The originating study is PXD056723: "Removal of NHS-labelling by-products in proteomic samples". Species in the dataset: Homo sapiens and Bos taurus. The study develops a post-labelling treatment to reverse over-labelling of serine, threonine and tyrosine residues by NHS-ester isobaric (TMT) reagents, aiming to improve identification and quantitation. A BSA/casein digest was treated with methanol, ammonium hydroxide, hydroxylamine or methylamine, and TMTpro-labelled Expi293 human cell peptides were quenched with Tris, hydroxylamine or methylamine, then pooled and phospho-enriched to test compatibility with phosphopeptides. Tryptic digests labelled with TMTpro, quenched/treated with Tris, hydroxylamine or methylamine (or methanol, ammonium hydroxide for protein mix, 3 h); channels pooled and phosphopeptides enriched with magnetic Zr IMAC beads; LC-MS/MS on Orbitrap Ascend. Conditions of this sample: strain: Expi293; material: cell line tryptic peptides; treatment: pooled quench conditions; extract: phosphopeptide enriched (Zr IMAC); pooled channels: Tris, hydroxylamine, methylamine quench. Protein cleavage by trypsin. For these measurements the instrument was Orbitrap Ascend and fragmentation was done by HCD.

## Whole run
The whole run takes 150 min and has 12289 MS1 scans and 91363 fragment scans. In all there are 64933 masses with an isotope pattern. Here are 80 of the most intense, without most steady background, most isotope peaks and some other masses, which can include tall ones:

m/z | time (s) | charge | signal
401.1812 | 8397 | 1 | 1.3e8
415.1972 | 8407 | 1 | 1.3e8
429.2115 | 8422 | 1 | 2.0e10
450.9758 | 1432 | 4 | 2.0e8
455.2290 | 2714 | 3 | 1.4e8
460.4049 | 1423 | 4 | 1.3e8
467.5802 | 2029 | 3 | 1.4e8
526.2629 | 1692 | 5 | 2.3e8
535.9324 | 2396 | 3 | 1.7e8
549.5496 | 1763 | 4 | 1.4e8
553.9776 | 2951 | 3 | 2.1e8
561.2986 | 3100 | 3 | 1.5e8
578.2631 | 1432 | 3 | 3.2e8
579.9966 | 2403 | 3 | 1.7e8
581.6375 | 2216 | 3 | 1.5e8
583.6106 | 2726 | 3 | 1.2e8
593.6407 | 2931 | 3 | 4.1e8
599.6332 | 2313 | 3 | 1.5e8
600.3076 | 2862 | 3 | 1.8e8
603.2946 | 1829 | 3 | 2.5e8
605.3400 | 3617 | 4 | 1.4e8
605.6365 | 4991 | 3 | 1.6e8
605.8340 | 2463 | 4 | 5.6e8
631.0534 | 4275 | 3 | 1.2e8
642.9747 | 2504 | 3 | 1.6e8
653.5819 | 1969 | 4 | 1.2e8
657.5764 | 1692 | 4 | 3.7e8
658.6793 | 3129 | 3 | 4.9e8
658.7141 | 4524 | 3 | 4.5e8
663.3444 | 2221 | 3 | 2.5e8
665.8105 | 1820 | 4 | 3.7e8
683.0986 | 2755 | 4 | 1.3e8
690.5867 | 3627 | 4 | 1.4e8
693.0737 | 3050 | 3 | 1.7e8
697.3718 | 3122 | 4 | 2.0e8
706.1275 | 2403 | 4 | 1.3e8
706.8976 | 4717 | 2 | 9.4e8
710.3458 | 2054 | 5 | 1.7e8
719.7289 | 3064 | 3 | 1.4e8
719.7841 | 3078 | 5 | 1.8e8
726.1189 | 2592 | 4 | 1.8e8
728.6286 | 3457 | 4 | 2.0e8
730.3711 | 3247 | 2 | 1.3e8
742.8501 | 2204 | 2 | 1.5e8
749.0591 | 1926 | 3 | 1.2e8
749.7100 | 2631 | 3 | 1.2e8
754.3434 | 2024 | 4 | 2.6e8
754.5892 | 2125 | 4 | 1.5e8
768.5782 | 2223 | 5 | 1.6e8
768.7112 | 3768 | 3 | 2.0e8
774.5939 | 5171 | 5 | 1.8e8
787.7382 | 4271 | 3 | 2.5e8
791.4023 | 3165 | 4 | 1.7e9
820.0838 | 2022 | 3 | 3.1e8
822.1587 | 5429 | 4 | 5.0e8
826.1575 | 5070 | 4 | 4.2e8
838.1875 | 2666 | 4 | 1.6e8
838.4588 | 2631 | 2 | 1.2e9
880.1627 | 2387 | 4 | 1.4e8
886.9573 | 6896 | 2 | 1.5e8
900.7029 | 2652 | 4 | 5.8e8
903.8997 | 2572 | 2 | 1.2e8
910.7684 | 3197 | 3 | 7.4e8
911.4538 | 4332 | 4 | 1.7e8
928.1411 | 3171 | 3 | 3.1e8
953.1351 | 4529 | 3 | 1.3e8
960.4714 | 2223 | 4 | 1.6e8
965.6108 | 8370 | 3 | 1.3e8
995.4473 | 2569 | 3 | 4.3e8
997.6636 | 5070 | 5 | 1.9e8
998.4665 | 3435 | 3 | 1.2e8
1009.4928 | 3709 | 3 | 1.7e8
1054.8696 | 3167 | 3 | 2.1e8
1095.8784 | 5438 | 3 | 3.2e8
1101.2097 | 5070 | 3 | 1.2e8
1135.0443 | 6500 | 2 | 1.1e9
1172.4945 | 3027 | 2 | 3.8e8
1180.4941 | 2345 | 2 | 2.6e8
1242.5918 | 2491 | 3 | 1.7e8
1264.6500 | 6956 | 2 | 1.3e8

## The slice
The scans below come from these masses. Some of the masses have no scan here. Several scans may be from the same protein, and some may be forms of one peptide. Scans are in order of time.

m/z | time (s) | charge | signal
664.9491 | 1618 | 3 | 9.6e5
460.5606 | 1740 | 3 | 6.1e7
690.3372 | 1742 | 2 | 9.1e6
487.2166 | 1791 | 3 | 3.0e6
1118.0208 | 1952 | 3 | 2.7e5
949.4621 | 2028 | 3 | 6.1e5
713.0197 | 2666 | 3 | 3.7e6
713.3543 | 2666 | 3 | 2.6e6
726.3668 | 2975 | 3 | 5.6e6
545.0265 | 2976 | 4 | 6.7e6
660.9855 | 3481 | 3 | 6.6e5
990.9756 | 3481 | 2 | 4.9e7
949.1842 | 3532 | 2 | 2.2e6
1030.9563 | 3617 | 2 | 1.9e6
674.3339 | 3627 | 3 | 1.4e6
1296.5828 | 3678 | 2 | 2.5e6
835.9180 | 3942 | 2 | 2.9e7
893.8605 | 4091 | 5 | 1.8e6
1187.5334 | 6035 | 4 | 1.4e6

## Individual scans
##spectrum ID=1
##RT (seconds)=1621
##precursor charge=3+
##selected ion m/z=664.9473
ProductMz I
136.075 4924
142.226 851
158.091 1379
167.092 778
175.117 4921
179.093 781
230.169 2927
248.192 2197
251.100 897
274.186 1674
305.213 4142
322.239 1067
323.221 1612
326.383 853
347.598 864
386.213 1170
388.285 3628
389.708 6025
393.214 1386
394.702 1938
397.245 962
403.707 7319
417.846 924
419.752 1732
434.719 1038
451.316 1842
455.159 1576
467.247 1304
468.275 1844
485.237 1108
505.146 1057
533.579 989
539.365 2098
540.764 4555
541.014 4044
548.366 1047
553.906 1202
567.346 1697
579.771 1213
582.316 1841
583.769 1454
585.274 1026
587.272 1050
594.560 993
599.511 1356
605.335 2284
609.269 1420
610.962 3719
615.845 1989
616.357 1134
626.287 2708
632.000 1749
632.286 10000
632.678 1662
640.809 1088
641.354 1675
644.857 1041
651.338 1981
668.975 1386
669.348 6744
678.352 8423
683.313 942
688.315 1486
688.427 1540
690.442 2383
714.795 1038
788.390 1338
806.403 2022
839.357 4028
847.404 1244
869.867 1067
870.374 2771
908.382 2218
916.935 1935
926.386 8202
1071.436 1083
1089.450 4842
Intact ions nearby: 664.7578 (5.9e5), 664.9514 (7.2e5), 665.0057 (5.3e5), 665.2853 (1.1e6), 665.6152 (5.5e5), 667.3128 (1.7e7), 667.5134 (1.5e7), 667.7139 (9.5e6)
Rank 1: (tmtpro)-YGGSHYSSS(ph)GYSNSR
Probability: 60%
Runners-up: (tmtpro)-YGGSHYSS(ph)SGYSNSR (35%)
The fragments leave the site open.
Source protein: Serine/arginine-rich splicing factor 8 (SRSF8, Q9BRL6)
Ions assigned under the best match:
y1: 175.12
y5: 626.29
y6: 683.31
b1: 468.28
b3: 582.32
b4: 669.35
b5: 806.40
b5 2+: 403.71
b6 2+: 485.24
y1-NH3: 158.09
y8-H3PO4: 839.36
y9-H3PO4: 926.39
y10-H3PO4: 1089.45
b4-H2O: 651.34
b5-H2O: 788.39
b5-H2O 2+: 394.70
a4: 641.35
precursor-H3PO4 3+: 632.29
immonium Y: 136.08
cleaved tag: 305.21

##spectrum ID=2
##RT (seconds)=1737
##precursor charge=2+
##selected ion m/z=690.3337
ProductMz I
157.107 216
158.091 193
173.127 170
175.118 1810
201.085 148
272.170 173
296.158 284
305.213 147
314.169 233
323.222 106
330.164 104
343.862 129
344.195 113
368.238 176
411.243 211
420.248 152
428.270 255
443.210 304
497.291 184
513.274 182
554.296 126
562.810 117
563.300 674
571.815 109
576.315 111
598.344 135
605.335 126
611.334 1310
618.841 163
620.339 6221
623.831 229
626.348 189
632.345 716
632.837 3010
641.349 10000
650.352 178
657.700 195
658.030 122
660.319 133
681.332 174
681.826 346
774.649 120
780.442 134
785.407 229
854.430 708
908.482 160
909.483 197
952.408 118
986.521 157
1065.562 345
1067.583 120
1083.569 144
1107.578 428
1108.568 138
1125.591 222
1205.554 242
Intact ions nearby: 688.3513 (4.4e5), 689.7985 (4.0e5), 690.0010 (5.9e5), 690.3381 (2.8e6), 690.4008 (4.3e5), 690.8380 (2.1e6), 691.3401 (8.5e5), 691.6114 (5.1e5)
Rank 1: (ac)-ASLEVSRS(ph)PRR
Probability: 98%
Source protein: Dolichol-phosphate mannosyltransferase subunit 1 (DPM1, O60762)
Ions assigned:
y1: 175.12
y3: 428.27
b2: 201.09
b3: 314.17
b4: 443.21
b7: 785.41
b8: 952.41
b10: 1205.55
y1-H2O: 157.11
y1-NH3: 158.09
y3-NH3: 411.24
y4-H3PO4: 497.29
y7-H3PO4 2+: 420.25
b3-H2O: 296.16
b8-H3PO4: 854.43
b10-H3PO4: 1107.58
b10-H3PO4 2+: 554.30
precursor-H3PO4 2+: 641.35
precursor-H2O 2+: 681.33
precursor-NH3 2+: 681.83
internal SLE: 330.16

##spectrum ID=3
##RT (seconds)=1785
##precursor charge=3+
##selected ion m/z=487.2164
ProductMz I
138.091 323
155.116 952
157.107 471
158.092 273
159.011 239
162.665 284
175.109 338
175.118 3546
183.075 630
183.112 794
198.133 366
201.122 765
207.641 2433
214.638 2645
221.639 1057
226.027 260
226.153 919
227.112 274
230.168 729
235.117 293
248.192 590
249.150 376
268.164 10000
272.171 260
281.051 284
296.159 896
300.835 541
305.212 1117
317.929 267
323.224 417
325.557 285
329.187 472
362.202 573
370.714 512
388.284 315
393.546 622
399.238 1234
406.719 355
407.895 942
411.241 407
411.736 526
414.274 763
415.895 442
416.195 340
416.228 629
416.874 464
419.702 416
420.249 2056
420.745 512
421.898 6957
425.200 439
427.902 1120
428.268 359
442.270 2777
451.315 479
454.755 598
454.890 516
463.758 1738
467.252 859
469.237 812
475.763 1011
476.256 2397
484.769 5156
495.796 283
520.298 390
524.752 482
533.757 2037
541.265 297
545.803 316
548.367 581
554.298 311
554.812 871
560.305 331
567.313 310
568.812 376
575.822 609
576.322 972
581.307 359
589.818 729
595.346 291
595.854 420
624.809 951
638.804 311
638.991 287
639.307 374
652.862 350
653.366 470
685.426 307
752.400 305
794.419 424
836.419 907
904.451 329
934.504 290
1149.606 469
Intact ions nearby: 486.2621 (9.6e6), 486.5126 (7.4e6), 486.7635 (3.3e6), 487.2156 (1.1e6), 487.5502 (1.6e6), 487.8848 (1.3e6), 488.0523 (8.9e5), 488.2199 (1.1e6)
Rank 1: (ac)-AS(ph)LEVSRS(ph)PRR
Probability: 95%
Source protein: Dolichol-phosphate mannosyltransferase subunit 1 (DPM1, O60762)
Ions assigned:
y1: 175.12
y3: 428.27
y3 2+: 214.64
y6 2+: 419.70
y7 2+: 469.24
y8 2+: 533.76
b2: 281.05
y1-H2O: 157.11
y1-NH3: 158.09
y3-NH3: 411.24
y4-H3PO4 2+: 249.15
y6-H3PO4 2+: 370.71
y7-H3PO4 2+: 420.25
y8-H3PO4 2+: 484.77
y8-H2O 2+: 524.75
y10-H3PO4 2+: 624.81
b2-H3PO4: 183.08
b3-H3PO4: 296.16
b4-H3PO4: 425.20

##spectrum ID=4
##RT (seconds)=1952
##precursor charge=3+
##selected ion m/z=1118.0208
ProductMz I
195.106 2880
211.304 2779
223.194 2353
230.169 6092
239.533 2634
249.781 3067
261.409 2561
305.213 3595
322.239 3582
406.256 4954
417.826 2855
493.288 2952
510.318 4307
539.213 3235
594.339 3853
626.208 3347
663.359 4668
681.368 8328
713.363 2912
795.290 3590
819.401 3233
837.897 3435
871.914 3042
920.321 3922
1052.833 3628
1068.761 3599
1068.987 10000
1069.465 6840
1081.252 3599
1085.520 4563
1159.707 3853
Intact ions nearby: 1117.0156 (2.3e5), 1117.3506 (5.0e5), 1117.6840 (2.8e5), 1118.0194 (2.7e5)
Rank 1: not identified

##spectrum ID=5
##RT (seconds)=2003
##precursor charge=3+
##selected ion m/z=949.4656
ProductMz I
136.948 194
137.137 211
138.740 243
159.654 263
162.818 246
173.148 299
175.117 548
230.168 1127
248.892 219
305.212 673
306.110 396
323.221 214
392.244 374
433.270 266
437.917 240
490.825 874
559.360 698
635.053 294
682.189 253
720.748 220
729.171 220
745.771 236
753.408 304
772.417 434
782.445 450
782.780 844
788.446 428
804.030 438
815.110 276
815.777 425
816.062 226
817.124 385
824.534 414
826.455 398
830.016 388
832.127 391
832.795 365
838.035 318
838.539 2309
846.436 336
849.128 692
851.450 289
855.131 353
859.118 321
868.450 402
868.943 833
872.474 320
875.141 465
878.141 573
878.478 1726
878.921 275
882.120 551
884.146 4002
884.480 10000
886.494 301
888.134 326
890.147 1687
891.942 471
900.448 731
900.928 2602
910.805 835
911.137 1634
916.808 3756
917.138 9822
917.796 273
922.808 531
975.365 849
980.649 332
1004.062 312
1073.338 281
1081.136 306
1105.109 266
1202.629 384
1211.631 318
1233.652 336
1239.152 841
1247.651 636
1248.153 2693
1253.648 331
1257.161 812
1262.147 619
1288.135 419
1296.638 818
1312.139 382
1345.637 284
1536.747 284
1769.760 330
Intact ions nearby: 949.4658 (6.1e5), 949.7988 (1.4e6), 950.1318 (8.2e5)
Rank 1: (tmtpro)-SK(tmtpro)RPPK(tmtpro)S(ph)PEEEGQMS(ph)S
Probability: 80%
Runners-up: (tmtpro)-SK(tmtpro)RPPK(tmtpro)S(ph)PEEEGQMSS(ph) (5%)
The fragments leave the site open.
Source protein: Serine/arginine-rich splicing factor 8 (SRSF8, Q9BRL6)
Ions assigned under the best match:
y9: 1073.34
b1: 392.24
b2: 824.53
b3: 980.65
b3 2+: 490.83
b6 2+: 804.03
y3-H3PO4: 306.11
y9-H3PO4: 975.37
b7-H3PO4 2+: 838.54
precursor-H3PO4 3+: 916.81
cleaved tag: 305.21
precursor-H3PO4 3+ 13C: 917.14

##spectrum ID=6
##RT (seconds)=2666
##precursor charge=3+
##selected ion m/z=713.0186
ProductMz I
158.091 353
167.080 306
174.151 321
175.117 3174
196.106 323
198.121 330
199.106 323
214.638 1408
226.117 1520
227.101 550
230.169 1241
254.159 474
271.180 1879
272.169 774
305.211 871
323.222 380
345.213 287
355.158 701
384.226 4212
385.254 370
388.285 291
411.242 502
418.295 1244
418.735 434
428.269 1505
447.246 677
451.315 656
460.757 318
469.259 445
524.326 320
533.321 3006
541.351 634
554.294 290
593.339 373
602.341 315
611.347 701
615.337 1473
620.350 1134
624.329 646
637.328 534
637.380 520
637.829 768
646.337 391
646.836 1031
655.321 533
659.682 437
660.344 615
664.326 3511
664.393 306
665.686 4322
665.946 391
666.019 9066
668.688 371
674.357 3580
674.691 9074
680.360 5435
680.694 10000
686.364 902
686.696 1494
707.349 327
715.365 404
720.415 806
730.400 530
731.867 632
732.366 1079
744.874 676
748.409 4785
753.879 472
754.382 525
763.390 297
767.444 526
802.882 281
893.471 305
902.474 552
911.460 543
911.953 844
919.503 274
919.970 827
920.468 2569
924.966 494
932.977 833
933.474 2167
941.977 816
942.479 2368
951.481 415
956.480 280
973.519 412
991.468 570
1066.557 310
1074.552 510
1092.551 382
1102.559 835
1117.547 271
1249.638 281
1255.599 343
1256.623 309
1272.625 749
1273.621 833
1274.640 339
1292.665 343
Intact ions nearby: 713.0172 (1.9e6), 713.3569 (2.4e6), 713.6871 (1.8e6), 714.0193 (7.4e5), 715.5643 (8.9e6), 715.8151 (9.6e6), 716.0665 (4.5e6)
Rank 1: (tmtpro)-LDSQPQETS(ph)PELPRR
Probability: 98%
Source protein: TRAF-type zinc finger domain-containing protein 1 (TRAFD1, O14545)
Ions assigned:
y1: 175.12
y3: 428.27
y3 2+: 214.64
y4: 541.35
y4 2+: 271.18
y6: 767.44
y6 2+: 384.23
b1: 418.30
b2: 533.32
b3: 620.35
b4: 748.41
b6: 973.52
b7: 1102.56
y1-NH3: 158.09
y3-NH3: 411.24
y4-NH3: 524.33
y7-H3PO4 2+: 418.74
y8-H3PO4 2+: 469.26
y9-H3PO4: 1066.56
y11-H3PO4 2+: 646.34
y13-H3PO4 2+: 753.88
b3-H2O: 602.34
b4-H2O: 730.40
b9-H3PO4: 1272.63
b14-H3PO4 2+: 932.98
a4: 720.42
precursor-H3PO4 3+: 680.36
precursor-NH3 3+: 707.35
internal PQE: 355.16
internal PELPR: 593.34
cleaved tag: 305.21
precursor-H3PO4 3+ 13C: 680.69
y13-H3PO4 2+ 13C: 754.38
b9-H3PO4 13C: 1273.62

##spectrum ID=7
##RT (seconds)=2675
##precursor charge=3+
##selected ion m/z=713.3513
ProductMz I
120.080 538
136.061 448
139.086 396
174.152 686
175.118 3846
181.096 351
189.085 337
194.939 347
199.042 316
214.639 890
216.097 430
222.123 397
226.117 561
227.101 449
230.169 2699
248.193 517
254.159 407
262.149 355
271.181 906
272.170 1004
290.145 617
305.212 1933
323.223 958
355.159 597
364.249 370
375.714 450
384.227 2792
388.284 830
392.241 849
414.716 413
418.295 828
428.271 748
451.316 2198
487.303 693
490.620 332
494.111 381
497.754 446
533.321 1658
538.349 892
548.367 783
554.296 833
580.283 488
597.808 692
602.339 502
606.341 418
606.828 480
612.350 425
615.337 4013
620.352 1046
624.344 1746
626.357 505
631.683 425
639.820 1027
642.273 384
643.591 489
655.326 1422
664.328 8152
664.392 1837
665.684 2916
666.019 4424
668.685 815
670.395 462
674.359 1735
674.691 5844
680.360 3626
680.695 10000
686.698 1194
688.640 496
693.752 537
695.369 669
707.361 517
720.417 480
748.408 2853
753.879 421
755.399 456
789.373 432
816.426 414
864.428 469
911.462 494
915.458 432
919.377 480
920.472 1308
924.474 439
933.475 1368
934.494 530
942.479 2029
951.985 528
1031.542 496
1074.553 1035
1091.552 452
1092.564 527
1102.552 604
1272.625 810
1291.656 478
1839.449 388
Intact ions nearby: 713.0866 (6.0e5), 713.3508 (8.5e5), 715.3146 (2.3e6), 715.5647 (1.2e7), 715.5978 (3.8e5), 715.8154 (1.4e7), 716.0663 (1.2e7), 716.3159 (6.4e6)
Rank 1: (tmtpro)-LDSQPQETS(ph)PELPRR at M+1
Probability: 85%
Runners-up: (tmtpro)-LDSQPQET(ph)SPELPRR at M+1 (15%)
The fragments leave the site open.
Source protein: TRAF-type zinc finger domain-containing protein 1 (TRAFD1, O14545)
Ions assigned under the best match:
y1: 175.12
y3: 428.27
y3 2+: 214.64
y4 2+: 271.18
y5: 670.40
y6 2+: 384.23
b1: 418.30
b2: 533.32
b3: 620.35
b4: 748.41
b7: 1102.55
y6-NH3 2+: 375.71
y10-H3PO4 2+: 597.81
y11-H3PO4: 1291.66
y13-H3PO4 2+: 753.88
b3-H2O: 602.34
b9-H3PO4: 1272.63
a4: 720.42
precursor-H3PO4 3+: 680.36
internal PQE: 355.16
cleaved tag: 305.21
precursor-H3PO4 3+ 13C: 680.70

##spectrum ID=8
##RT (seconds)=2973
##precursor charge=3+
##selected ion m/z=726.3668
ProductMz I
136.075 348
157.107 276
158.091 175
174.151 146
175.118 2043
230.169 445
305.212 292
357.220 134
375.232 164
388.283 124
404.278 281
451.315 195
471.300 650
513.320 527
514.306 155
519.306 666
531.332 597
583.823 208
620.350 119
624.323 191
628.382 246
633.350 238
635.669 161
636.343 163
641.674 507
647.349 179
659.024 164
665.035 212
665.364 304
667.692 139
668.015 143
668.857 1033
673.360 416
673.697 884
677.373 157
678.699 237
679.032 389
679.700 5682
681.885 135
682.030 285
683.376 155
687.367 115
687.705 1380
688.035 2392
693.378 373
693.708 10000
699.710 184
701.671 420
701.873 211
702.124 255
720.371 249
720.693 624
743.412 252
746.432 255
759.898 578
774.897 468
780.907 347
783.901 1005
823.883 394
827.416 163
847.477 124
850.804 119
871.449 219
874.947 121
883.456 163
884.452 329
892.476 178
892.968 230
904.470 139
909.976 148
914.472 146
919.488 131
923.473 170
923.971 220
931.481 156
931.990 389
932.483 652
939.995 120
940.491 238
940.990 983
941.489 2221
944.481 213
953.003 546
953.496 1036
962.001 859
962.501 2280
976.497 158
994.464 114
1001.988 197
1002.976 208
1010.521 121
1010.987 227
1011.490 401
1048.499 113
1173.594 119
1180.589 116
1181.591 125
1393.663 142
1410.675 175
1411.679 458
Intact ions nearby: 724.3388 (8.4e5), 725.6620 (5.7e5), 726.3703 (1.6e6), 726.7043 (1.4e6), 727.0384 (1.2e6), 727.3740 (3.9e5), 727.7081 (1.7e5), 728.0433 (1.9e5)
Rank 1: (tmtpro)-VDNLTYRTS(ph)PDSLRR
Probability: 90%
Runners-up: (tmtpro)-VDNLTYRT(ph)SPDSLRR (5%)
The fragments leave the site open.
Source protein: Serine/arginine-rich splicing factor 8 (SRSF8, Q9BRL6)
Ions assigned under the best match:
y1: 175.12
y4: 531.33
y6: 743.41
b1: 404.28
b2: 519.31
b3: 633.35
b4: 746.43
b5: 847.48
b7 2+: 583.82
b11 2+: 823.88
b14 2+: 1001.99
y1-H2O: 157.11
y1-NH3: 158.09
y4-H2O: 513.32
y4-NH3: 514.31
y13-H3PO4 2+: 780.91
b9-H3PO4 2+: 668.86
b11-H3PO4 2+: 774.90
b13-H3PO4 2+: 874.95
b14-H3PO4 2+: 953.00
precursor-H3PO4 3+: 693.71
precursor-H2O 3+: 720.37
precursor-NH3 3+: 720.69
internal SLR: 357.22
immonium Y: 136.08
cleaved tag: 305.21

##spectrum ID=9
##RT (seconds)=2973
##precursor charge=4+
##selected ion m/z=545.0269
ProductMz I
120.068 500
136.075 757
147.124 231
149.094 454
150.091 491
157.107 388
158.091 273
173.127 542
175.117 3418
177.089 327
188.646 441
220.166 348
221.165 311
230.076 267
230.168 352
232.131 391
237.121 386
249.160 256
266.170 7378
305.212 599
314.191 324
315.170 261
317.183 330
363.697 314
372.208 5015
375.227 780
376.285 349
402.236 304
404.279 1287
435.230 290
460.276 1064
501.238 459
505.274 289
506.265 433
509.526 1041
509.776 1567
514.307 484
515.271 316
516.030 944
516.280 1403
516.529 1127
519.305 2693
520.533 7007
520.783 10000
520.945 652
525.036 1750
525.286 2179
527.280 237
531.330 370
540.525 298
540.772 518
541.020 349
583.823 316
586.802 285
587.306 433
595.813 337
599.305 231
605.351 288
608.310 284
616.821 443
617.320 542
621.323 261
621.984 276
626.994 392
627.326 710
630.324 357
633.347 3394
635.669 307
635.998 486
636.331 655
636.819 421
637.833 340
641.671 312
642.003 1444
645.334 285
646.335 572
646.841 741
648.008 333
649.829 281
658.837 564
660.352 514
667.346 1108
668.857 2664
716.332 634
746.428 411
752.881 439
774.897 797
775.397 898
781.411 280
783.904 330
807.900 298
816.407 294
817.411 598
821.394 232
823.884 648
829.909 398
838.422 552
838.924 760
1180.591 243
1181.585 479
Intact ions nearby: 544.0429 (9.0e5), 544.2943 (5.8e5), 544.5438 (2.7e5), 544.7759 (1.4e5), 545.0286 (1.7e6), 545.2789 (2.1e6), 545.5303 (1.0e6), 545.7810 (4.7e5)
Same neutral mass as scan 8, at another charge and at about the same time. Shared peaks include that scan's b1, b2, b3, b4, b7 2+, b11 2+, y1 and y4.
Rank 1: (tmtpro)-VDNLTYRTS(ph)PDSLRR
Probability: 95%
Source protein: Serine/arginine-rich splicing factor 8 (SRSF8, Q9BRL6)
Ions assigned:
y1: 175.12
y4: 531.33
y4 2+: 266.17
y6 2+: 372.21
y11 2+: 716.33
b1: 404.28
b2: 519.31
b3: 633.35
b4: 746.43
b7 2+: 583.82
b11 2+: 823.88
y1-H2O: 157.11
y1-NH3: 158.09
y2-NH3: 314.19
y4-NH3: 514.31
y5-NH3 2+: 315.17
y6-NH3 2+: 363.70
y10-H3PO4 2+: 616.82
y11-H3PO4 2+: 667.35
y14-H3PO4 2+: 838.42
b9-H3PO4 2+: 668.86
b11-H3PO4 2+: 774.90
a1: 376.29
a3: 605.35
precursor-H3PO4 4+: 520.53
precursor-H2O 4+: 540.53
precursor-NH3 4+: 540.77
internal DN: 230.08
immonium Y: 136.08
cleaved tag: 305.21
precursor-H3PO4 4+ 13C: 520.78
precursor-NH3 4+ 13C: 541.02
y10-H3PO4 2+ 13C: 617.32
b11-H3PO4 2+ 13C: 775.40
y14-H3PO4 2+ 13C: 838.92

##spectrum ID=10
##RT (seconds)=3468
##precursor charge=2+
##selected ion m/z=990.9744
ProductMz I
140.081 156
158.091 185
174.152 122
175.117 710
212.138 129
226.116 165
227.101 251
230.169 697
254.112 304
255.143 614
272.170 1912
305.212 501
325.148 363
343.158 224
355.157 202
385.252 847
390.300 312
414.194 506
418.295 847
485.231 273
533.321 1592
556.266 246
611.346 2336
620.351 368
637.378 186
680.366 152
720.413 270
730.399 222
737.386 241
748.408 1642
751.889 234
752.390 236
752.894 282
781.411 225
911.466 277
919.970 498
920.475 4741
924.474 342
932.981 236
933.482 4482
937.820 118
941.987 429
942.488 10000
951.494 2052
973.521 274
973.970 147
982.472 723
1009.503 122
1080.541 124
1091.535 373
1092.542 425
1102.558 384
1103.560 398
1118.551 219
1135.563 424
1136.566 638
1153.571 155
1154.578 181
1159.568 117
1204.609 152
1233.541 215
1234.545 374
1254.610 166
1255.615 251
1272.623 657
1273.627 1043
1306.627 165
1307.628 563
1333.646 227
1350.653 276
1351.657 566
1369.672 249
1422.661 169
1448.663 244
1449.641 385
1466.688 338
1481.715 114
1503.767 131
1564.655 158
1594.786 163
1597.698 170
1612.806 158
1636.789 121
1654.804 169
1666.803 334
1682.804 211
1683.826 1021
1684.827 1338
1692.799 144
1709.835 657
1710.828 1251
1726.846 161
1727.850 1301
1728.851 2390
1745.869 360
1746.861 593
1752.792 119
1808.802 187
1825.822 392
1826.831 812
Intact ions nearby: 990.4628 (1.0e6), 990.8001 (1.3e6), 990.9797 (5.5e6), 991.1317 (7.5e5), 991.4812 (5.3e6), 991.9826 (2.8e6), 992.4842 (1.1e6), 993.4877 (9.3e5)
Relative to scan 6, the neutral mass is about 156.10 Da lighter. The peaks in common include that scan's b1, b2, b3, b4, b6, b7 and y1. Shifted by that mass: scan 6's y3 to 272.17 (y2 here), y4 to 385.25 (y3 here), y6 to 611.35 (y5 here).
Rank 1: (tmtpro)-LDSQPQETS(ph)PELPR
Probability: 95%
Source protein: TRAF-type zinc finger domain-containing protein 1 (TRAFD1, O14545)
Ions assigned:
y1: 175.12
y2: 272.17
y3: 385.25
y5: 611.35
y10: 1233.54
b1: 418.30
b2: 533.32
b3: 620.35
b4: 748.41
b6: 973.52
b7: 1102.56
y1-NH3: 158.09
y2-NH3: 255.14
y6-H3PO4: 680.37
y7-H3PO4: 781.41
y10-H3PO4: 1135.56
y12-H3PO4: 1350.65
b4-H2O: 730.40
b9-H3PO4: 1272.62
b10-H3PO4: 1369.67
b10-H2O: 1449.64
a1: 390.30
a4: 720.41
precursor-H3PO4 2+: 941.99
internal PQE: 355.16
cleaved tag: 305.21
b7 13C: 1103.56

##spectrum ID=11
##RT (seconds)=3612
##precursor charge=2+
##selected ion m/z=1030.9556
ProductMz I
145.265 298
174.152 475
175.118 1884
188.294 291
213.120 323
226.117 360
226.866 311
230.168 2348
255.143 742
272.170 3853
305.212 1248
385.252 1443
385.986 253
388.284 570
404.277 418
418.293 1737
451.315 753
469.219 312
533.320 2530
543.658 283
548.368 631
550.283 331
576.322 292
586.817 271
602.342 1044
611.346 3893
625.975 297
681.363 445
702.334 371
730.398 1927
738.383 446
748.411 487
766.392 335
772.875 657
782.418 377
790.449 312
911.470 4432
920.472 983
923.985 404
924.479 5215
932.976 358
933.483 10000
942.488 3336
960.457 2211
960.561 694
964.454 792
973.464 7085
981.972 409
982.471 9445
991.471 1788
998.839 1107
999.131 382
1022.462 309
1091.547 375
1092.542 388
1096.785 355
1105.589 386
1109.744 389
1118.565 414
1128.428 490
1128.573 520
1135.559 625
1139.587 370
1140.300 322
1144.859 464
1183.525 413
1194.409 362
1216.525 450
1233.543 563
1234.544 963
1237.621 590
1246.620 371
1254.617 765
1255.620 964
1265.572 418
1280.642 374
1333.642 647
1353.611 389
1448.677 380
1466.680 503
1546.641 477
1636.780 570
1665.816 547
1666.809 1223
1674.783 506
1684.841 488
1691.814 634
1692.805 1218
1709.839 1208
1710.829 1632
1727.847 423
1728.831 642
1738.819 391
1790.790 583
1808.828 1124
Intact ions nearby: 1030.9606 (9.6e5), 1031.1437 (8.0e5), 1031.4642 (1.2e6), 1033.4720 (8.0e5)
Against scan 10, the neutral mass is about 79.96 Da heavier. Shared peaks include that scan's b1, b2, y1, y2, y3, y5 and y10.
Rank 1: (tmtpro)-LDS(ph)QPQETS(ph)PELPR
Probability: 70%
Runners-up: (tmtpro)-LDS(ph)QPQET(ph)SPELPR (25%)
The fragments leave the site open.
Source protein: TRAF-type zinc finger domain-containing protein 1 (TRAFD1, O14545)
Ions assigned under the best match:
y1: 175.12
y2: 272.17
y3: 385.25
y5: 611.35
y10: 1233.54
b1: 418.29
b2: 533.32
y2-NH3: 255.14
y10-H3PO4: 1135.56
y10-NH3: 1216.53
b3-H3PO4: 602.34
b4-H3PO4: 730.40
b8-H2O: 1265.57
precursor-H3PO4 2+: 981.97
cleaved tag: 305.21

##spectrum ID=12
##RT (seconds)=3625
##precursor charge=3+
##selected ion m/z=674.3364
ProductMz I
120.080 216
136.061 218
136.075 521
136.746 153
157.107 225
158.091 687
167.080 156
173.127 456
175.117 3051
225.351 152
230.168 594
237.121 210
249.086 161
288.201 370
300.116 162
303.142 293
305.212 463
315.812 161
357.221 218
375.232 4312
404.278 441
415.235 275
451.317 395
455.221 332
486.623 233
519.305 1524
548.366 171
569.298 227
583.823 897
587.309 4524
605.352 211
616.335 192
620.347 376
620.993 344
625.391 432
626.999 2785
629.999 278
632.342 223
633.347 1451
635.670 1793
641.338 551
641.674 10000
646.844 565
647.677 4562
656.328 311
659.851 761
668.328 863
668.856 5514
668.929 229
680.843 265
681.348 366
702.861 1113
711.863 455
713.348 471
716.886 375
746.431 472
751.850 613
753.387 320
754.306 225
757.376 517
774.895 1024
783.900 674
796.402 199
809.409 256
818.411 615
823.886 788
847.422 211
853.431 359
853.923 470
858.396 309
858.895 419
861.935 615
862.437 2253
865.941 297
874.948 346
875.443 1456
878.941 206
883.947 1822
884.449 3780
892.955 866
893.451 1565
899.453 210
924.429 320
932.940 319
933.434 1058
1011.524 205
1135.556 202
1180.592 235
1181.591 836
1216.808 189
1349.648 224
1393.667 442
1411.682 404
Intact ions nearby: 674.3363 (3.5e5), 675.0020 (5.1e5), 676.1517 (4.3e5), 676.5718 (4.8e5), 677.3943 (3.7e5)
Relative to scan 9, this peptide measures about 156.09 Da lighter. Recurring here: scan 9's b1, b2, b3, b4, b7 2+, b11 2+ and y1. Shifted by that mass: scan 9's y4 to 375.23 (y3 here).
Rank 1: (tmtpro)-VDNLTYRTS(ph)PDSLR
Probability: 99%
Source protein: Serine/arginine-rich splicing factor 8 (SRSF8, Q9BRL6)
Ions assigned:
y1: 175.12
y2: 288.20
y3: 375.23
y5: 587.31
y6: 754.31
y12 2+: 751.85
b1: 404.28
b2: 519.31
b3: 633.35
b4: 746.43
b7 2+: 583.82
b11 2+: 823.89
y1-H2O: 157.11
y1-NH3: 158.09
y3-H2O: 357.22
y4-NH3 2+: 237.12
y5-H2O: 569.30
y6-H3PO4: 656.33
y7-H3PO4: 757.38
y12-H3PO4 2+: 702.86
b9-H3PO4 2+: 668.86
b11-H3PO4 2+: 774.90
b12-H3PO4 2+: 818.41
b12-H2O 2+: 858.40
b13-H3PO4 2+: 874.95
a3: 605.35
precursor-H3PO4 3+: 641.67
precursor-H2O 3+: 668.33
internal PDS: 300.12
immonium Y: 136.08
cleaved tag: 305.21
b12-H2O 2+ 13C: 858.90

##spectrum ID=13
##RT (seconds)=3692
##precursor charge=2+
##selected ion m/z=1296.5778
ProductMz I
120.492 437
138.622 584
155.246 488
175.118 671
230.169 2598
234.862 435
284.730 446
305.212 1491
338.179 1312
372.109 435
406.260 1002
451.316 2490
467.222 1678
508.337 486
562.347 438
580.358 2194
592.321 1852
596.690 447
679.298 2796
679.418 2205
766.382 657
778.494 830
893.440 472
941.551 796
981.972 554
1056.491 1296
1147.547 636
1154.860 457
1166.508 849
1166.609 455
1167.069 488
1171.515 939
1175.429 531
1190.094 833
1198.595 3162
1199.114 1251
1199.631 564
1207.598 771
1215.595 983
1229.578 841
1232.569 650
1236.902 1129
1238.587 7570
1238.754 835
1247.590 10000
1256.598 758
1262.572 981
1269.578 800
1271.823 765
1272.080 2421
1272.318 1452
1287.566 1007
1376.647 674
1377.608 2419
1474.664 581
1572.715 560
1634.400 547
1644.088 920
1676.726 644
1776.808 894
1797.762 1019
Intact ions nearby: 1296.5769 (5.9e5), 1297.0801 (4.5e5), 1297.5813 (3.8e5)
Rank 1: (tmtpro)-TADSSS(ph)SEDEEEYVVEK(tmtpro)
Probability: 65%
Runners-up: (tmtpro)-TADSSSS(ph)EDEEEYVVEK(tmtpro) (25%)
The fragments leave the site open.
Source protein: Chromobox protein homolog 5 (CBX5, P45973)
Ions assigned under the best match:
y1: 451.32
y2: 580.36
y3: 679.42
y4: 778.49
y5: 941.55
y7: 1199.63
b1: 406.26
b3: 592.32
b5: 766.38
y2-H2O: 562.35
b9-H3PO4: 1166.51
precursor-H3PO4 2+: 1247.59
precursor-H2O 2+: 1287.57
cleaved tag: 305.21

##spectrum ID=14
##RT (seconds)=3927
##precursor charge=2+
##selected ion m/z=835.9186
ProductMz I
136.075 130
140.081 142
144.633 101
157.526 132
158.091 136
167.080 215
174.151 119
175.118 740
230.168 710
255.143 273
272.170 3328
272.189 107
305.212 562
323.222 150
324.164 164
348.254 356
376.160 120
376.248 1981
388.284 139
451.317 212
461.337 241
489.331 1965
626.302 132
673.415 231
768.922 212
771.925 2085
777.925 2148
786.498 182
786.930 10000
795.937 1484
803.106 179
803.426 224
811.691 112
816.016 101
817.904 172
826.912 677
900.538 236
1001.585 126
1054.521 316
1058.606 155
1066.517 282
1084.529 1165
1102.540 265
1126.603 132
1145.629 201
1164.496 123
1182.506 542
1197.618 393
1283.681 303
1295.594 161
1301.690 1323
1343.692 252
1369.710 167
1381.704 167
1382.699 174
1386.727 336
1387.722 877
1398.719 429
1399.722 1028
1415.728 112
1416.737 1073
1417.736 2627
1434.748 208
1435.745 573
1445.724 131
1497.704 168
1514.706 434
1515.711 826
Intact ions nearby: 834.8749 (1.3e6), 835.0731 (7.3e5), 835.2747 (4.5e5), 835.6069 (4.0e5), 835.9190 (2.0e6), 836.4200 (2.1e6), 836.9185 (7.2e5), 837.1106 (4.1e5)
Rank 1: (tmtpro)-ALPSLNTGSSS(ph)PR
Probability: 90%
Runners-up: (tmtpro)-ALPSLNTGSS(ph)SPR (5%)
The fragments leave the site open.
Source protein: TRAF-type zinc finger domain-containing protein 1 (TRAFD1, O14545)
Ions assigned under the best match:
y1: 175.12
y2: 272.17
y11: 1182.51
y12: 1295.59
b1: 376.25
b2: 489.33
b4: 673.42
b5: 786.50
b6: 900.54
b7: 1001.59
b8: 1058.61
b9: 1145.63
y1-NH3: 158.09
y2-NH3: 255.14
y11-H3PO4: 1084.53
y11-H2O: 1164.50
y12-H3PO4: 1197.62
b11-H3PO4: 1301.69
a1: 348.25
a2: 461.34
precursor-H3PO4 2+: 786.93
precursor-H2O 2+: 826.91
cleaved tag: 305.21

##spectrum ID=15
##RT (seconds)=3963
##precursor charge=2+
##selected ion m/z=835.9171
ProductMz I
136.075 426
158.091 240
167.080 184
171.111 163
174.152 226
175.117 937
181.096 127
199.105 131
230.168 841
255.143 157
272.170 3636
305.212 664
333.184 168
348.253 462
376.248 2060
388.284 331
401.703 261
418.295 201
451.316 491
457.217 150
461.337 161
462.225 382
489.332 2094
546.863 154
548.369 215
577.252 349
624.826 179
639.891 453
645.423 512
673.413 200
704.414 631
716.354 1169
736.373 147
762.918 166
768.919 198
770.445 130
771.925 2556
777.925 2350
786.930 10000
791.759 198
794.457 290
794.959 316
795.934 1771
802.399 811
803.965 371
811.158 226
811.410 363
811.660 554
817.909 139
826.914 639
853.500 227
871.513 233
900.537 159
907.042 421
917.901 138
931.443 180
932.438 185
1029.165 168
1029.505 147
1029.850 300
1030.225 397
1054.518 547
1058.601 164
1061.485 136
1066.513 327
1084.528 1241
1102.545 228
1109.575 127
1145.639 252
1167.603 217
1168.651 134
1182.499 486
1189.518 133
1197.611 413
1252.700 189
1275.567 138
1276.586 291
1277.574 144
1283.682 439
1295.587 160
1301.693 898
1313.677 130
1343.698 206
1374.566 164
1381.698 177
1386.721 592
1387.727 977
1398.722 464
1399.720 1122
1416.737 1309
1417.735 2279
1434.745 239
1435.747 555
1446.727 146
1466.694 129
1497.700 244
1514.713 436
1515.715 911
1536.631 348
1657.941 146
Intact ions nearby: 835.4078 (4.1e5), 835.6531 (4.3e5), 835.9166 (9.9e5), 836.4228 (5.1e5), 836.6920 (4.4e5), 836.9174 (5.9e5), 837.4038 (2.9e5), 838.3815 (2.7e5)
The same precursor as scan 14. Recurring here: scan 14's b4, b6, b8, b9, y1, y2, y11 and y12.
Rank 1: (tmtpro)-ALPSLNTGSSS(ph)PR
Probability: 95%
Source protein: TRAF-type zinc finger domain-containing protein 1 (TRAFD1, O14545)
Ions assigned:
y1: 175.12
y2: 272.17
y11: 1182.50
y12: 1295.59
b1: 376.25
b2: 489.33
b4: 673.41
b6: 900.54
b8: 1058.60
b9: 1145.64
y1-NH3: 158.09
y2-NH3: 255.14
y11-H3PO4: 1084.53
y12-H3PO4: 1197.61
y12-H2O: 1277.57
b11-H3PO4: 1301.69
a1: 348.25
a2: 461.34
a4: 645.42
precursor-H3PO4 2+: 786.93
precursor-H2O 2+: 826.91
cleaved tag: 305.21

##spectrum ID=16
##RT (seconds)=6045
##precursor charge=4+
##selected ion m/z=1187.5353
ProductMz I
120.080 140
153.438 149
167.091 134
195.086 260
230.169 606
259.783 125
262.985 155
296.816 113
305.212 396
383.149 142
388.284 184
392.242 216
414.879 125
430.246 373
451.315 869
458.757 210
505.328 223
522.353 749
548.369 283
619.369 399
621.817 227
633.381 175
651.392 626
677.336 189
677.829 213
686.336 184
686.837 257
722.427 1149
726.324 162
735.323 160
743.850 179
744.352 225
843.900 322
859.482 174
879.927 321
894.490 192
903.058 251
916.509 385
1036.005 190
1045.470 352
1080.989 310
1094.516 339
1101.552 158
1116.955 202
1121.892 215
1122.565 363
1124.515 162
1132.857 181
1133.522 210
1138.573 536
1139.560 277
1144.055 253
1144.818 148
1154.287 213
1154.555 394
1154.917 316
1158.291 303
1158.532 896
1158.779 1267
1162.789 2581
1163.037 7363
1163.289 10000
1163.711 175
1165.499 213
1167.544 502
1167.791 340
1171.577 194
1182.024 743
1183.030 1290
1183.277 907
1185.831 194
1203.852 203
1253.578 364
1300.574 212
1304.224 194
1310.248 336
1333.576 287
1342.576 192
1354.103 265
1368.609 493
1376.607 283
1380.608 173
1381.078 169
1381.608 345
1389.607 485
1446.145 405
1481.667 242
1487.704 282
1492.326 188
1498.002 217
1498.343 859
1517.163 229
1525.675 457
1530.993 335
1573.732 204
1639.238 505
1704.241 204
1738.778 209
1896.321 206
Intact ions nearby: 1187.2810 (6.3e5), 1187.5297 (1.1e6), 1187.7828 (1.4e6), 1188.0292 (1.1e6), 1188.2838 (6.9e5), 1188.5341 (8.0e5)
Rank 1: not identified

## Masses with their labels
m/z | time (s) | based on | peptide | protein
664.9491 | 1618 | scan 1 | (tmtpro)-YGGSHYSSS(ph)GYSNSR (site uncertain) | SRSF8
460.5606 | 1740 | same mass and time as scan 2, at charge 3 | (ac)-ASLEVSRS(ph)PRR | DPM1
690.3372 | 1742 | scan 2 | (ac)-ASLEVSRS(ph)PRR | DPM1
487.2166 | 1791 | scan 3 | (ac)-AS(ph)LEVSRS(ph)PRR | DPM1
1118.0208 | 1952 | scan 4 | unknown | -
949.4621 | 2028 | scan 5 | (tmtpro)-SK(tmtpro)RPPK(tmtpro)S(ph)PEEEGQMS(ph)S (site uncertain) | SRSF8
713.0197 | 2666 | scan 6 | (tmtpro)-LDSQPQETS(ph)PELPRR | TRAFD1
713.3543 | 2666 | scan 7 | (tmtpro)-LDSQPQETS(ph)PELPRR at M+1 (site uncertain) | TRAFD1
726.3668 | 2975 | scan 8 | (tmtpro)-VDNLTYRTS(ph)PDSLRR (site uncertain) | SRSF8
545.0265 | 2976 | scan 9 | (tmtpro)-VDNLTYRTS(ph)PDSLRR | SRSF8
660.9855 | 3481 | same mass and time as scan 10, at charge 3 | (tmtpro)-LDSQPQETS(ph)PELPR | TRAFD1
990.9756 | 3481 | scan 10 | (tmtpro)-LDSQPQETS(ph)PELPR | TRAFD1
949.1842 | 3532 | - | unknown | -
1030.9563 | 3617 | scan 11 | (tmtpro)-LDS(ph)QPQETS(ph)PELPR (site uncertain) | TRAFD1
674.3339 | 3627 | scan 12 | (tmtpro)-VDNLTYRTS(ph)PDSLR | SRSF8
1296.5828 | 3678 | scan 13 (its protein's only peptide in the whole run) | (tmtpro)-TADSSS(ph)SEDEEEYVVEK(tmtpro) (site uncertain) | CBX5 (rests on one peptide)
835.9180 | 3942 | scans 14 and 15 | (tmtpro)-ALPSLNTGSSS(ph)PR | TRAFD1
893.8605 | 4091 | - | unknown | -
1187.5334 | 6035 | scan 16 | unknown | -

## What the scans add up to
- Scans 1, 5, 8, 9 and 12: 4 peptides of Serine/arginine-rich splicing factor 8 (SRSF8, Q9BRL6). These scans cover residues 18-32, 185-199 and 267-282 of its 282 residues.
- Scans 6, 7, 10, 11, 14 and 15: 3 peptides of TRAF-type zinc finger domain-containing protein 1 (TRAFD1, O14545). These scans cover residues 317-329 and 407-421 of its 582 residues.